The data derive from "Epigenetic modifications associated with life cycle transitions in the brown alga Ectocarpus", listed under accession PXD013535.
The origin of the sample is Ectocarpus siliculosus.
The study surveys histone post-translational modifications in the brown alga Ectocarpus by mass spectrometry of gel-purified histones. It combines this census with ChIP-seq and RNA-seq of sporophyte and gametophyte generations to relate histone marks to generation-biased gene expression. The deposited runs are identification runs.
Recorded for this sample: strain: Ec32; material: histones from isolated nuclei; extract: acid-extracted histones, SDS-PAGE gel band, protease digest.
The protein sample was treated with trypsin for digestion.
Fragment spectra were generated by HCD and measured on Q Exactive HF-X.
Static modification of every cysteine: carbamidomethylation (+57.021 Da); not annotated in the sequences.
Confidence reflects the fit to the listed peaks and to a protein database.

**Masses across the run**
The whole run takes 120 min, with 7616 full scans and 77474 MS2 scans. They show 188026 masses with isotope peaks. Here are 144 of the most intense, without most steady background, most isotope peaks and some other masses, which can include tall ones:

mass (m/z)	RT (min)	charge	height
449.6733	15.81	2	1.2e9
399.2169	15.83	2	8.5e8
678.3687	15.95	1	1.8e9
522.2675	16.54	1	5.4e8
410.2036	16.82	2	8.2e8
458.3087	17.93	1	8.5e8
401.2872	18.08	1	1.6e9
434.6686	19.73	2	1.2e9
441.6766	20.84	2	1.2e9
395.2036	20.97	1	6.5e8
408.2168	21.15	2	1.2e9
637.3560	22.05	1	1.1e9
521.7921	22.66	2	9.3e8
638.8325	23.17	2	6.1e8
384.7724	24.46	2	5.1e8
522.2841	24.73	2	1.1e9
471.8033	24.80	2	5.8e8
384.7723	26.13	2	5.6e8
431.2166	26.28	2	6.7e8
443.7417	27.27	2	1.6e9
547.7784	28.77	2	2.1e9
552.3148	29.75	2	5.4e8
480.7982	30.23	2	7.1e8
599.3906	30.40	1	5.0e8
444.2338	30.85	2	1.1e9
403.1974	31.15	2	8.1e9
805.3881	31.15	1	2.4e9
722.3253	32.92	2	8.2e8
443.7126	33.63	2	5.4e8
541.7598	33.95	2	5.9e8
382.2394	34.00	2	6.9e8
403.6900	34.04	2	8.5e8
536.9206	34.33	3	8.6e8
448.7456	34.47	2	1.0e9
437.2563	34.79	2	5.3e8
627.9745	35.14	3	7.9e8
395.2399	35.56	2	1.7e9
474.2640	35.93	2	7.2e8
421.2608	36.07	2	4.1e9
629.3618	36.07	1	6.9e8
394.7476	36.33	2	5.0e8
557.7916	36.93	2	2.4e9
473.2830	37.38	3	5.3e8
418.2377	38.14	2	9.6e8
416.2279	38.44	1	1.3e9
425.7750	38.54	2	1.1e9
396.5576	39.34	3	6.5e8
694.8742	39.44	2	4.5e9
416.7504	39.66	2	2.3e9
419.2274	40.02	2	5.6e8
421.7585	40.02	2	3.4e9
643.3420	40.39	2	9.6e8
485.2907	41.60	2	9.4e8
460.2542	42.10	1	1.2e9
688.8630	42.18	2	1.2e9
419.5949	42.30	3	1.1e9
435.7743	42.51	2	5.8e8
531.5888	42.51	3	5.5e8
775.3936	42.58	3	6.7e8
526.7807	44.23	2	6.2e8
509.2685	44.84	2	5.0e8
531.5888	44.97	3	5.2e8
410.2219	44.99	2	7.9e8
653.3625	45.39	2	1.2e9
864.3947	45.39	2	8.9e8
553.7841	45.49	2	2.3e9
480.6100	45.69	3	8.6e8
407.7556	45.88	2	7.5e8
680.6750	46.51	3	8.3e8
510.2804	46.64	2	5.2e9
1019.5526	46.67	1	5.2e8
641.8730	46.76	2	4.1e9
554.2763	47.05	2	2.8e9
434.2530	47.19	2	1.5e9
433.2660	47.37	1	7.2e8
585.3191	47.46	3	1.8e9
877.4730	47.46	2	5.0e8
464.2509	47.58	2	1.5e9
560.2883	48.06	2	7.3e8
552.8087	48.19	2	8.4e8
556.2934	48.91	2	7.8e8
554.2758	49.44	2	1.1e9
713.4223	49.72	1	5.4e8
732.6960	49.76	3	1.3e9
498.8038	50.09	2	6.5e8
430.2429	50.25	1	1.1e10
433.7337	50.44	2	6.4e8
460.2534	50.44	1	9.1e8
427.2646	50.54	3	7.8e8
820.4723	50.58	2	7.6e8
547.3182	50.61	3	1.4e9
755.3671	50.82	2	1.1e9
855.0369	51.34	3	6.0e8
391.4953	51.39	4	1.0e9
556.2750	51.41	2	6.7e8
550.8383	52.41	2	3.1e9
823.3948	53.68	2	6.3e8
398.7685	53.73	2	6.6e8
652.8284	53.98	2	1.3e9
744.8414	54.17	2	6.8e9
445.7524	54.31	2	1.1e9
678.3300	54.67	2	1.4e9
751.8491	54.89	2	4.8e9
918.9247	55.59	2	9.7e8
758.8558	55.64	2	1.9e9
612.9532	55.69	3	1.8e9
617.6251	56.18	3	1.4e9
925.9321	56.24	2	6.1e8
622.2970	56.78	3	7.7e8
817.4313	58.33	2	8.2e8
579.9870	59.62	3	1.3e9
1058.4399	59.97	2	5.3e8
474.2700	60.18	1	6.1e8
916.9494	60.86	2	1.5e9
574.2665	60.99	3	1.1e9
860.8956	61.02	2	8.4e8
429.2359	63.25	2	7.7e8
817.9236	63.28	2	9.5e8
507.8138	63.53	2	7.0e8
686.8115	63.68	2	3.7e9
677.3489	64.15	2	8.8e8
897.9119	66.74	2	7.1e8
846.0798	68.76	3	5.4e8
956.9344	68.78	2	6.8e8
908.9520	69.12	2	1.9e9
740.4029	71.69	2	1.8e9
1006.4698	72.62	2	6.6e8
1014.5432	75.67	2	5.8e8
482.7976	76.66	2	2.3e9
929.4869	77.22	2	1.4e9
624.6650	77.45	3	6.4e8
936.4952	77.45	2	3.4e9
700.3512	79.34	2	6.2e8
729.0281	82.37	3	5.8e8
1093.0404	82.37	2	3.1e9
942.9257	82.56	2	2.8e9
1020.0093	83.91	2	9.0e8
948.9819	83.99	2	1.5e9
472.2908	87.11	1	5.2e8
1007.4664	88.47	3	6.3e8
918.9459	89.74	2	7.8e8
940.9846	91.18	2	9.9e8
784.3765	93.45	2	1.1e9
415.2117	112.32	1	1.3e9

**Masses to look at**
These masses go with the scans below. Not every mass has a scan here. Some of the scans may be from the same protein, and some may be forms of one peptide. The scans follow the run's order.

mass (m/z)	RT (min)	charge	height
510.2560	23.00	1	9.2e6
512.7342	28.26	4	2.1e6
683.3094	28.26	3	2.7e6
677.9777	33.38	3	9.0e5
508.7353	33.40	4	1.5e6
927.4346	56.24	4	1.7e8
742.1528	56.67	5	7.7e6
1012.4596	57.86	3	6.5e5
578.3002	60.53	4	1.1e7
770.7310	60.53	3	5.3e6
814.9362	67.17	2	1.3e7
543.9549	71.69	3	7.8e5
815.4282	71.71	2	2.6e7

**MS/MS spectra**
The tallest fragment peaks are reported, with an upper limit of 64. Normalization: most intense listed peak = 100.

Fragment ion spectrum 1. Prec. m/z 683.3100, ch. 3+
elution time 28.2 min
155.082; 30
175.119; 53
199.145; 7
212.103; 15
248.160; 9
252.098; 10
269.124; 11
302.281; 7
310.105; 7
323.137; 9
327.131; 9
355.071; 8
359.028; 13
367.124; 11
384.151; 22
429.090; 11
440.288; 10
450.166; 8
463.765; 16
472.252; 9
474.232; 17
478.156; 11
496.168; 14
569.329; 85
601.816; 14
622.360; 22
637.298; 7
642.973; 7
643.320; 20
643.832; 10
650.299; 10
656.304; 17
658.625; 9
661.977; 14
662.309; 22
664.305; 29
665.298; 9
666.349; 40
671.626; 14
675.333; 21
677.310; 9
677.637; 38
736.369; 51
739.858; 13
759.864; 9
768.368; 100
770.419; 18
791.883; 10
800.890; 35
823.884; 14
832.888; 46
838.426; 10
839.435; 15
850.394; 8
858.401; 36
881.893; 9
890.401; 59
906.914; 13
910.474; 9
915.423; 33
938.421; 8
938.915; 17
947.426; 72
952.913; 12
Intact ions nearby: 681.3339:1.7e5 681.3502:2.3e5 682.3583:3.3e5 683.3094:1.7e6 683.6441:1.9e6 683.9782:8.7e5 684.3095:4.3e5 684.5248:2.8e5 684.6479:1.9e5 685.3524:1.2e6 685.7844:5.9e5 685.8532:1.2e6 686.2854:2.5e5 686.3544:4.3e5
Top hit: GPNDEGEM(ox)FERPAKPSDR (near certain)
Fragment assignments:
y1: 175.119
y4: 474.232
y7: 770.419
y8 2+: 463.765
y10 2+: 601.816
y11 2+: 675.333
y12 2+: 739.858
y13 2+: 768.368
y14 2+: 832.888
y15 2+: 890.401
y16 2+: 947.426
y17 3+: 664.305
b2: 155.082
b3: 269.124
b4: 384.151
y13-CH4SO 2+: 736.369
y13-NH3 2+: 759.864
y14-CH4SO 2+: 800.890
y14-H2O 2+: 823.884
y15-CH4SO 2+: 858.401
y15-NH3 2+: 881.893
y16-CH4SO 2+: 915.423
y16-H2O 2+: 938.421
y16-NH3 2+: 938.915
b3-NH3: 252.098
b4-NH3: 367.124
b5-NH3: 496.168
prec-CH4SO 3+: 661.977
prec-H2O 3+: 677.310
prec-NH3 3+: 677.637
int. PN: 212.103
int. PND: 327.131
prec-CH4SO 3+ iso1: 662.309

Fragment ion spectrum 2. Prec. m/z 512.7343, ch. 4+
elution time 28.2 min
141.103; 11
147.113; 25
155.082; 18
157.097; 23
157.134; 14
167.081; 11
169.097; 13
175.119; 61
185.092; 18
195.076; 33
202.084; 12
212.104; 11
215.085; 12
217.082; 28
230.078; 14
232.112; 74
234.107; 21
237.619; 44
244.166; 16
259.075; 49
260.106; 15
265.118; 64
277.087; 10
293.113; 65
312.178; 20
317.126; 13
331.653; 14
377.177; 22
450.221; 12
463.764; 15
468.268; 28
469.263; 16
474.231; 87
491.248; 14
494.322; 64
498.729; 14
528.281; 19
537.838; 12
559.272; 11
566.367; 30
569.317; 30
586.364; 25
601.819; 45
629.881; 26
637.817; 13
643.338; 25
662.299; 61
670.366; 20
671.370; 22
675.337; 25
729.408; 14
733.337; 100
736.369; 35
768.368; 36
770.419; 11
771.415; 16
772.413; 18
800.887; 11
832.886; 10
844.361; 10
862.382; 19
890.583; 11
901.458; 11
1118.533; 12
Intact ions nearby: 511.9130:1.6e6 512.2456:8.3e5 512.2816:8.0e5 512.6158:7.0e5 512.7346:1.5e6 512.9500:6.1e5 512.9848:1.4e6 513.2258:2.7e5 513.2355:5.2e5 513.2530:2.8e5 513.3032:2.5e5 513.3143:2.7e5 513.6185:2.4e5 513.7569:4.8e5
Same neutral mass as scan 1, in a different charge state and at about the same time. Recurring here: that scan's y1, y4, y7, y8 2+, y10 2+, y11 2+, y13 2+ and y14 2+.
Top hit: GPNDEGEM(ox)FERPAKPSDR (near certain)
Fragment assignments:
y1: 175.119
y3: 377.177
y4: 474.231
y4 2+: 237.619
y7: 770.419
y8 2+: 463.764
y9 2+: 528.281
y10 2+: 601.819
y11 2+: 675.337
y13 2+: 768.368
y14 2+: 832.886
b2: 155.082
y11-CH4SO 2+: 643.338
y13-CH4SO 2+: 736.369
y14-CH4SO 2+: 800.887

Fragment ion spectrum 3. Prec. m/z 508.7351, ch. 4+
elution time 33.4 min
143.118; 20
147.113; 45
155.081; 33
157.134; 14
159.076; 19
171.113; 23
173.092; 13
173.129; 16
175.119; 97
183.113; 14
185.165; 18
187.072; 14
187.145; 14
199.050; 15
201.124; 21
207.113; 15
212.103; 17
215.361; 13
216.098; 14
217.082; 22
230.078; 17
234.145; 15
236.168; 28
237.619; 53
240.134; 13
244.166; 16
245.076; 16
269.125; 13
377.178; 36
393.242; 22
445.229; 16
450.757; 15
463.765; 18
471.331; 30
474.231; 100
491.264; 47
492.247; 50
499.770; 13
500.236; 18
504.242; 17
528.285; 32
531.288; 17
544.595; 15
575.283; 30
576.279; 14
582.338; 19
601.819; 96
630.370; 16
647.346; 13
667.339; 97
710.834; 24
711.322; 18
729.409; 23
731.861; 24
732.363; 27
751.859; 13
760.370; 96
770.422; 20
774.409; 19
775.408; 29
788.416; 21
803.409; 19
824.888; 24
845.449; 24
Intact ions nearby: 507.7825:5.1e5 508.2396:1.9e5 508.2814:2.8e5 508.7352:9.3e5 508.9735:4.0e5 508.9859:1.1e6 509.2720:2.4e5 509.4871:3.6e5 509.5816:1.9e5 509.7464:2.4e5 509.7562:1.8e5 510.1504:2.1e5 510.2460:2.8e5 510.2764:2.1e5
Against scan 2, this peptide measures about 16.00 Da lighter. Shared peaks include that scan's y1, y3, y4, y4 2+, y7, y8 2+, y9 2+ and y10 2+. Moved by the same mass, divided by the ion's charge: scan 2's y11 2+ to 667.339, y13 2+ to 760.370, y14 2+ to 824.888.
Top hit: GPNDEGEMFERPAKPSDR (near certain)
Fragment assignments:
y1: 175.119
y3: 377.178
y4: 474.231
y4 2+: 237.619
y7: 770.422
y8 2+: 463.765
y9 2+: 528.285
y10 2+: 601.819
y11 2+: 667.339
y11 3+: 445.229
y12 2+: 731.861
y13 2+: 760.370
y14 2+: 824.888
b2: 155.081
b3: 269.125
y13-NH3 2+: 751.859
int. EG-CO: 159.076
int. EG: 187.072
int. PN: 212.103
int. DE-CO: 217.082
int. ND: 230.078
int. DE: 245.076
y12 2+ iso1: 732.363

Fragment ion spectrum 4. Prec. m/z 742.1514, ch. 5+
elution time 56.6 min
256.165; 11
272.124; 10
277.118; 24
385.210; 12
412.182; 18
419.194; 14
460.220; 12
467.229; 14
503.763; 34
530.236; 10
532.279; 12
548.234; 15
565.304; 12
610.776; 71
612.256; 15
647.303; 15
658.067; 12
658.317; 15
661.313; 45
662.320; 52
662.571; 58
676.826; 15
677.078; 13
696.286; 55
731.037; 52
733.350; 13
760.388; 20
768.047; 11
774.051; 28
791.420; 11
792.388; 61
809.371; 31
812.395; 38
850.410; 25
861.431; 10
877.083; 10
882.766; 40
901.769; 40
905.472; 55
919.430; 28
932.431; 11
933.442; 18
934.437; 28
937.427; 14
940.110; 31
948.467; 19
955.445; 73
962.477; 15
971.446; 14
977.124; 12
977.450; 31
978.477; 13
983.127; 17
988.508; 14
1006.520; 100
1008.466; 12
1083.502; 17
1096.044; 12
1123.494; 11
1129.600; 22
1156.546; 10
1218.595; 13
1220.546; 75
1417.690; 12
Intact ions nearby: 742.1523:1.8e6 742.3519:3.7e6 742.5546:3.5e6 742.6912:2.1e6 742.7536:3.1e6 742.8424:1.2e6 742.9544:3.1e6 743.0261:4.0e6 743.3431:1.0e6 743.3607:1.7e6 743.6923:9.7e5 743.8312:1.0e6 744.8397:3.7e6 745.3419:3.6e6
Top hit: IAAEFEVEDGPNDEGEM(ox)FERPAKPSDRIPGPYK (very likely)
Fragment assignments:
y10: 1129.600
y10 2+: 565.304
y19 2+: 1096.044
y19 3+: 731.037
y20 3+: 774.051
y21 3+: 812.395
y22 3+: 850.410
y23 3+: 882.766
y24 3+: 901.769
y25 3+: 940.110
y26 3+: 983.127
b3: 256.165
b4: 385.210
b5: 532.279
b6: 661.313
b7: 760.388
int. AAE: 272.124
int. AAEF: 419.194
Likely interfering peptide: RYEITEITPDAQISEAM(ox)DK, 3+, precursor 742.69. Ions: y6 696.286, b6 792.388, y7 809.371, b7 905.472, y8 937.427, b8 1006.520, y9 1008.466, y10 1123.494, b10 1218.595, y11 1220.546, b12 1417.690

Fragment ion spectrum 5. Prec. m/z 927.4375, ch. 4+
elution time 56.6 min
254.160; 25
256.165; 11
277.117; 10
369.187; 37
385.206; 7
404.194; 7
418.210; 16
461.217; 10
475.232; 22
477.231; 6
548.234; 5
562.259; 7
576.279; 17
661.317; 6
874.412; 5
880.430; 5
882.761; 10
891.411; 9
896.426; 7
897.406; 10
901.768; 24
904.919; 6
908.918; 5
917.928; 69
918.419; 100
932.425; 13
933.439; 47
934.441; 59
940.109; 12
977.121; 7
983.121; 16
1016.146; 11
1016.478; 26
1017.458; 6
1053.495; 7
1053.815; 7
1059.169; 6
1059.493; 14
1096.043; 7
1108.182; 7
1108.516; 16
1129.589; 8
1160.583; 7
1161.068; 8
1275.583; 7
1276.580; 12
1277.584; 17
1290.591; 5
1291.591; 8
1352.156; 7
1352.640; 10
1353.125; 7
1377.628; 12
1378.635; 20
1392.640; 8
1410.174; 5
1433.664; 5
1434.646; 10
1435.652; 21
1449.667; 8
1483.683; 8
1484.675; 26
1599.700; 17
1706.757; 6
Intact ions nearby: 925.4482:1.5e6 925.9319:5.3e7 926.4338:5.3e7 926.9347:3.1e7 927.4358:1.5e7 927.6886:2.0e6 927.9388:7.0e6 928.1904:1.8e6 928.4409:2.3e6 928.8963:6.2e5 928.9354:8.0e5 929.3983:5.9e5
The same neutral mass as scan 4, at another charge and at about the same time. The peaks in common include that scan's b4, b6, y10, y19 2+, y23 3+, y24 3+, y25 3+ and y26 3+.
Top hit: IAAEFEVEDGPNDEGEM(ox)FERPAKPSDRIPGPYK (very likely)
Fragment assignments:
y10: 1129.589
y19 2+: 1096.043
y20 2+: 1160.583
y23 3+: 882.761
y24 2+: 1352.156
y24 3+: 901.768
y25 3+: 940.109
y26 3+: 983.121
y27 3+: 1016.146
y28 3+: 1059.169
y29 3+: 1108.182
b3: 256.165
b4: 385.206
b6: 661.317
y27 3+ iso1: 1016.478
y29 3+ iso1: 1108.516

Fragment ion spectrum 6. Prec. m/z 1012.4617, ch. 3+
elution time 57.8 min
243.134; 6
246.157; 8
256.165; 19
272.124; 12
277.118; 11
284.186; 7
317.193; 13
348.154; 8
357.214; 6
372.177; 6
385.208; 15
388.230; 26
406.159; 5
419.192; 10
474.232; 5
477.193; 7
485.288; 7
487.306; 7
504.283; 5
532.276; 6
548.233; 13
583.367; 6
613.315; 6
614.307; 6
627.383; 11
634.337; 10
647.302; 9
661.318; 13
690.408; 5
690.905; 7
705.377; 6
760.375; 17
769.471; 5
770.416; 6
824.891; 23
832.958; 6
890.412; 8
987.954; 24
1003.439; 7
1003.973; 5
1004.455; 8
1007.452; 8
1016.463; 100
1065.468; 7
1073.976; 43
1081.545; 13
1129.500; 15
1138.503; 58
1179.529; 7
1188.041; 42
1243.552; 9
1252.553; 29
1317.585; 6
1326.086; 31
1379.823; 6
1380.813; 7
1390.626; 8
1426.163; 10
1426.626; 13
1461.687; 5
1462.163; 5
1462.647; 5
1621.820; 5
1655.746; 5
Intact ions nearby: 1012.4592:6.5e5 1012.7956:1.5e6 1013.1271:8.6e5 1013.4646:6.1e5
Relative to scan 3, this peptide measures about 1003.45 Da heavier. The peaks in common include scan 3's y4, y7 and y14 2+.
Top hit: IAAEFEVEDGPNDEGEMFERPAKPSDR (very likely)
Fragment assignments:
y4: 474.232
y7: 770.416
y14 2+: 824.891
y17 2+: 987.954
y18 2+: 1016.463
y19 2+: 1073.976
y20 2+: 1138.503
y21 2+: 1188.041
y22 2+: 1252.553
y23 2+: 1326.086
b3: 256.165
b4: 385.208
b5: 532.276
b6: 661.318
b9: 1004.455
y18-H2O 2+: 1007.452
y19-NH3 2+: 1065.468
y20-H2O 2+: 1129.500
y21-NH3 2+: 1179.529
y22-H2O 2+: 1243.552
y23-NH3 2+: 1317.585
a4: 357.214
a5: 504.283
int. AAE: 272.124
int. EF: 277.118
int. AEF: 348.154
int. EFE: 406.159
int. AAEF: 419.192

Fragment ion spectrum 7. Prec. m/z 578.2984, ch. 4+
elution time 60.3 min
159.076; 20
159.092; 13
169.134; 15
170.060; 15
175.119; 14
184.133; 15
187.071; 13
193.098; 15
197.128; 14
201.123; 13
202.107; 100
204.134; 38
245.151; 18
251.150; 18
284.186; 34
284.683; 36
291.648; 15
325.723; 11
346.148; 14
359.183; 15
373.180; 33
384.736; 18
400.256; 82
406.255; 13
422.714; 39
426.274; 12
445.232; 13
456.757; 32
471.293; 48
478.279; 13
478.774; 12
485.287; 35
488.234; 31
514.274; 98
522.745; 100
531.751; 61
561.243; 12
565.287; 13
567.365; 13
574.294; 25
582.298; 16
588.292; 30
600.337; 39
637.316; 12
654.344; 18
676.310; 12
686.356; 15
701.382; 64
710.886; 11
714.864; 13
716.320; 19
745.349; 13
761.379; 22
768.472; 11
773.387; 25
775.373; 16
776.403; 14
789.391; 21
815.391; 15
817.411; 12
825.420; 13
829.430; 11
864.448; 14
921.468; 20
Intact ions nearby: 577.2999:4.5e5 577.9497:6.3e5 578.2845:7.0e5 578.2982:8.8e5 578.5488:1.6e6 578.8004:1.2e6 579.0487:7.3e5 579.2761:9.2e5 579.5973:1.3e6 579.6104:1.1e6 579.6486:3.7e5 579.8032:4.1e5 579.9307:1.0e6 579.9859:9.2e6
Top hit: HLGHHYVMSLLTGYTEAPVGK (near certain)
Fragment assignments:
y2: 204.134
y4: 400.256
y5: 471.293
y6: 600.337
y7: 701.382
y8: 864.448
y9: 921.468
b2: 251.150
b4: 445.232
b5 2+: 291.648
b6: 745.349
b6 2+: 373.180
b7 2+: 422.714
b8 2+: 488.234
b9 2+: 531.751
b10 2+: 588.292
b9-H2O 2+: 522.745
b12-H2O 2+: 686.356
b13-H2O 2+: 714.864
int. TG: 159.076
int. PV-CO: 169.134
int. PV: 197.128
int. SL: 201.123

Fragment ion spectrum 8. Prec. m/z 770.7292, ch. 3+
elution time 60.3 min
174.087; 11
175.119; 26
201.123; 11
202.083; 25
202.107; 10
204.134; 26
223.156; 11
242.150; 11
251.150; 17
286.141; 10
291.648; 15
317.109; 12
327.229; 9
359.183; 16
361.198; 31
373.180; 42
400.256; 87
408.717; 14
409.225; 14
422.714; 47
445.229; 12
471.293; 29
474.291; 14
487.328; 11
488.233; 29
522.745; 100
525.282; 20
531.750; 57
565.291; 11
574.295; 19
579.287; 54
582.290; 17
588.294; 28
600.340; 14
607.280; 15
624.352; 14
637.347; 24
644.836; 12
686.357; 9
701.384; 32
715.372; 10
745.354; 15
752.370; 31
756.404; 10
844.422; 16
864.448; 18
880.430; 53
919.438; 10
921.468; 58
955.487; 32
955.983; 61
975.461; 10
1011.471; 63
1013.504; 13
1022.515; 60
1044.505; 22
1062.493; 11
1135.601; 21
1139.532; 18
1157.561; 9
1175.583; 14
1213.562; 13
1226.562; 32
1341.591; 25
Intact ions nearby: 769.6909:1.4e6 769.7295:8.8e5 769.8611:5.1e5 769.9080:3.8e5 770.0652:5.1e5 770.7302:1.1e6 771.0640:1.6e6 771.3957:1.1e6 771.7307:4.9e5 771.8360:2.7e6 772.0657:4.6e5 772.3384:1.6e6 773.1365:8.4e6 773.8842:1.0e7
The same neutral mass as scan 7, at another charge and at about the same time. Recurring here: that scan's b10 2+, y2, y4, y5, y6, y7, y8 and y9.
Top hit: HLGHHYVMSLLTGYTEAPVGK (near certain)
Fragment assignments:
y2: 204.134
y4: 400.256
y5: 471.293
y6: 600.340
y7: 701.384
y8: 864.448
y9: 921.468
y10: 1022.515
y11: 1135.601
b2: 251.150
b4: 445.229
b5: 582.290
b5 2+: 291.648
b6: 745.354
b6 2+: 373.180
b7: 844.422
b7 2+: 422.714
b8: 975.461
b8 2+: 488.233
b9: 1062.493
b9 2+: 531.750
b10: 1175.583
b10 2+: 588.294
b11 2+: 644.836
b9-H2O 2+: 522.745
b10-H2O: 1157.561
b10-H2O 2+: 579.287
b12-H2O 2+: 686.357
a2: 223.156
int. SL: 201.123

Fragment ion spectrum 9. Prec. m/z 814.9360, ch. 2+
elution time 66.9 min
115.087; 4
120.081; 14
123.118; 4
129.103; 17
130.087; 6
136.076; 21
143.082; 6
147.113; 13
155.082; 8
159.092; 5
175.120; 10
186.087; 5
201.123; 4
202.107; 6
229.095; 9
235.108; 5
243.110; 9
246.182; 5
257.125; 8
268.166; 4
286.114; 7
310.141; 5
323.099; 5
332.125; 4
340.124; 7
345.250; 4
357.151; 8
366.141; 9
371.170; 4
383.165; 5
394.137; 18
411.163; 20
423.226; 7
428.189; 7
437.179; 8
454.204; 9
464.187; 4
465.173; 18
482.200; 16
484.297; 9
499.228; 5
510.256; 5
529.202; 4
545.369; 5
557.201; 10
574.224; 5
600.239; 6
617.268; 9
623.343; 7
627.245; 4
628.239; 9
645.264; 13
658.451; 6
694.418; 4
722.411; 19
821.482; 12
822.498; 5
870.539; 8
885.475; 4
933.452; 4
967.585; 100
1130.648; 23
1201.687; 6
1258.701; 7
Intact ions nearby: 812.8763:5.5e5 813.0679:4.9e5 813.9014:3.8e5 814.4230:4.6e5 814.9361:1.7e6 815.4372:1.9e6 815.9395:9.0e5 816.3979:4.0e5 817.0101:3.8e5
Top hit: AANNGAYPPDLSLVVK (near certain)
Fragment assignments:
y1: 147.113
y2: 246.182
y3: 345.250
y5: 545.369
y6: 658.451
y8: 870.539
y9: 967.585
y9 2+: 484.297
y10: 1130.648
y11: 1201.687
y12: 1258.701
b2: 143.082
b3: 257.125
b4: 371.170
b5: 428.189
b6: 499.228
y1-H2O: 129.103
y1-NH3: 130.087
b5-NH3: 411.163
b6-NH3: 482.200
b7-NH3: 645.264
a2: 115.087
int. AN: 186.087
int. LS: 201.123
int. NN: 229.095
int. AY: 235.108
int. NGA: 243.110
int. NNG: 286.114
int. PPD: 310.141
int. ANNG: 357.151
int. PPDL: 423.226
int. PPDLS: 510.256
int. PPDLSL: 623.343
imm. Y: 136.076

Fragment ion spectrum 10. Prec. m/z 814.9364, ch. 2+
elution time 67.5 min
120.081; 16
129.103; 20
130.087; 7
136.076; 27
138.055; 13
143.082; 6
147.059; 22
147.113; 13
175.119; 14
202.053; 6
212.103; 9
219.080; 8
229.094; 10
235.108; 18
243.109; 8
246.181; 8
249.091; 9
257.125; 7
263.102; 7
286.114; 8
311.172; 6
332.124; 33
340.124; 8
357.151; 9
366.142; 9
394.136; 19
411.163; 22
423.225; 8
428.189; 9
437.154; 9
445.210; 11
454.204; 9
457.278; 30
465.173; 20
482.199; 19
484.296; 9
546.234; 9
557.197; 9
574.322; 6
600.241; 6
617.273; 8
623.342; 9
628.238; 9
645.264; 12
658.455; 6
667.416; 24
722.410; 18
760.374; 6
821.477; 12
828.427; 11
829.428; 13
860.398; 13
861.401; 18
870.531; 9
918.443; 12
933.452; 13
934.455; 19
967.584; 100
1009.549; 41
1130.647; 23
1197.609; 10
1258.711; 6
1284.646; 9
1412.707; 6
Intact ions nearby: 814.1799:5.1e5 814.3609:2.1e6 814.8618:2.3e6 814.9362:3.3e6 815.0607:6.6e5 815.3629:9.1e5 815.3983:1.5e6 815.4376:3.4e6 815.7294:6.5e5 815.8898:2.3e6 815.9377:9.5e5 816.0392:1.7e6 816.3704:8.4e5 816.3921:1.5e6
The same precursor as scan 9. The peaks in common include that scan's y1, y2, y6, y8, y9, y9 2+, y10 and y12.
Top hit: AANNGAYPPDLSLVVK (near certain)
Fragment assignments:
y1: 147.113
y2: 246.181
y6: 658.455
y8: 870.531
y9: 967.584
y9 2+: 484.296
y10: 1130.647
y12: 1258.711
b2: 143.082
b3: 257.125
b5: 428.189
y1-H2O: 129.103
y1-NH3: 130.087
b5-NH3: 411.163
b6-NH3: 482.199
b7-NH3: 645.264
int. NGA: 243.109
int. NNG: 286.114
int. ANNG: 357.151
int. PPDL: 423.225
int. PPDLSL: 623.342
imm. Y: 136.076
Likely interfering peptide: AM(ox)QSGMPSFQIYVR, 2+, precursor 815.89. Ions: y1 175.119, b2 219.080, y8 1009.549, y10 1197.609, y11 1284.646, y12 1412.707

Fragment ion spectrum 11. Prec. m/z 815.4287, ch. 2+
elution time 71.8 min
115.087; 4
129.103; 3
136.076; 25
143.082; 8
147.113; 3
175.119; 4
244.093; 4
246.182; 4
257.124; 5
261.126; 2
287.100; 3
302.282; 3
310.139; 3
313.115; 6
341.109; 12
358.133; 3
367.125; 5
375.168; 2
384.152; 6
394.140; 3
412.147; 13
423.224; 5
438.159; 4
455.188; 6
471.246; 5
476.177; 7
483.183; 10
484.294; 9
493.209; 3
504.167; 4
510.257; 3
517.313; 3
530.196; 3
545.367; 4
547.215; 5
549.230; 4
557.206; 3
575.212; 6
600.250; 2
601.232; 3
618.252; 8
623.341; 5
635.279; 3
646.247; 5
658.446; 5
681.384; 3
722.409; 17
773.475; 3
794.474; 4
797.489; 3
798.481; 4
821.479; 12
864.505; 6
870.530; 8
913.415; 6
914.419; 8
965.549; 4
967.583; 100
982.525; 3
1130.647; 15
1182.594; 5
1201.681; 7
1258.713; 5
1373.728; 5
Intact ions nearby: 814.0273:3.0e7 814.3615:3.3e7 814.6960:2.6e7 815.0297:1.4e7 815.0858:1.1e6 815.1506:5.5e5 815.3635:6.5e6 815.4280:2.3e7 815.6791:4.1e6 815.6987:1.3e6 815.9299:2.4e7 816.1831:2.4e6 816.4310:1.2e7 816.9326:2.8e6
Relative to scan 10, the neutral mass is about 0.98 Da heavier. Recurring here: that scan's y1, y2, y6, y8, y9, y9 2+, y10 and y12.
Top hit: AANN(deam)GAYPPDLSLVVK (near certain)
Fragment assignments:
y1: 147.113
y2: 246.182
y5: 545.367
y6: 658.446
y7: 773.475
y8: 870.530
y9: 967.583
y9 2+: 484.294
y10: 1130.647
y11: 1201.681
y12: 1258.713
y13: 1373.728
b2: 143.082
b3: 257.124
y1-H2O: 129.103
b5-NH3: 412.147
b6-NH3: 483.183
b7-NH3: 646.247
a2: 115.087
int. N(deam)GA: 244.093
int. YP: 261.126
int. NN(deam)G: 287.100
int. PPD: 310.139
int. ANN(deam)G: 358.133
int. PPDL: 423.224
int. PPDLS: 510.257
int. PPDLSL: 623.341
imm. Y: 136.076

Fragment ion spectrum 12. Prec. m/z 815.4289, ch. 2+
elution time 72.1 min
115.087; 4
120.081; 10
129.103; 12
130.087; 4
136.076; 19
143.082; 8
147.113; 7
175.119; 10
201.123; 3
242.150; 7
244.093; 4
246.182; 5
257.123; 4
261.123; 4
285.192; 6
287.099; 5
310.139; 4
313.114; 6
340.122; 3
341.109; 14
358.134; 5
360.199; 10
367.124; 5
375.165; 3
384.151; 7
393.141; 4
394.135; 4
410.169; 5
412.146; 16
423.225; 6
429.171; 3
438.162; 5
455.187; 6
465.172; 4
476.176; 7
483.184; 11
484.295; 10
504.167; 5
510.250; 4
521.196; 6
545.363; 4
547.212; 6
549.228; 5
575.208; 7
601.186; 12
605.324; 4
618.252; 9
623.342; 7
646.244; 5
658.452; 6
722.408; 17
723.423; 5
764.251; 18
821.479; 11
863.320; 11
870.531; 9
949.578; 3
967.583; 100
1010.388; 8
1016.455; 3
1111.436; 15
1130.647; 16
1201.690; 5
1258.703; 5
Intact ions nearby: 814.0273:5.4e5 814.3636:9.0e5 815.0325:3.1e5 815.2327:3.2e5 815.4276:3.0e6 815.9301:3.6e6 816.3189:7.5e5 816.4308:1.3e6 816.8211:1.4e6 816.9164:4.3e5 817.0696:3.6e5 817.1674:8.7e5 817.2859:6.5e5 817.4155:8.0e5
The same precursor as scan 11 and at about the same time. Recurring here: that scan's y5, y6, y8, y9, y9 2+, y10, y11 and y12.
Top hit: AANN(deam)GAYPPDLSLVVK (very likely); or AAN(deam)NGAYPPDLSLVVK (long shot)
Positional isomers that this scan does not fully resolve.
Fragment assignments, assuming the first:
y1: 147.113
y2: 246.182
y5: 545.363
y6: 658.452
y8: 870.531
y9: 967.583
y9 2+: 484.295
y10: 1130.647
y11: 1201.690
y12: 1258.703
b2: 143.082
b3: 257.123
b5: 429.171
y1-H2O: 129.103
y1-NH3: 130.087
y9-H2O: 949.578
b5-NH3: 412.146
b6-NH3: 483.184
b7-NH3: 646.244
a2: 115.087
int. LS: 201.123
int. N(deam)GA: 244.093
int. YP: 261.123
int. NN(deam)G: 287.099
int. PPD: 310.139
int. ANN(deam)G: 358.134
int. PPDL: 423.225
int. PPDLSL: 623.342
imm. Y: 136.076

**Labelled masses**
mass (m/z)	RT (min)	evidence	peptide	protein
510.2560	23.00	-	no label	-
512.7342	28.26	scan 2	GPNDEGEM(ox)FERPAKPSDR	QCR
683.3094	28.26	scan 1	GPNDEGEM(ox)FERPAKPSDR	QCR
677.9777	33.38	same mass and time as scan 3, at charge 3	GPNDEGEMFERPAKPSDR	QCR
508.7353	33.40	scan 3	GPNDEGEMFERPAKPSDR	QCR
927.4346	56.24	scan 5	IAAEFEVEDGPNDEGEM(ox)FERPAKPSDRIPGPYK	QCR
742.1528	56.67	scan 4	IAAEFEVEDGPNDEGEM(ox)FERPAKPSDRIPGPYK	QCR
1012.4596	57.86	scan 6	IAAEFEVEDGPNDEGEMFERPAKPSDR	QCR
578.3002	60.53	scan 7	HLGHHYVMSLLTGYTEAPVGK	QCR
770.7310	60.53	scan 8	HLGHHYVMSLLTGYTEAPVGK	QCR
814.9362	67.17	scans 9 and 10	AANNGAYPPDLSLVVK	QCR
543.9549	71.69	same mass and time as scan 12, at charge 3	AANN(deam)GAYPPDLSLVVK (site uncertain)	QCR
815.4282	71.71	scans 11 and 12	AANN(deam)GAYPPDLSLVVK	QCR

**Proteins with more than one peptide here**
- Scans 1, 2, 3, 4, 5, 6, 7, 8, 9, 10, 11 and 12: 5 peptides of Ubiquinol cytochrome c reductase cytochrome c1 prec (ISS) (QCR, D7FVX8). These scans cover residues 105-137, 144-159 and 162-182 of its 283 residues.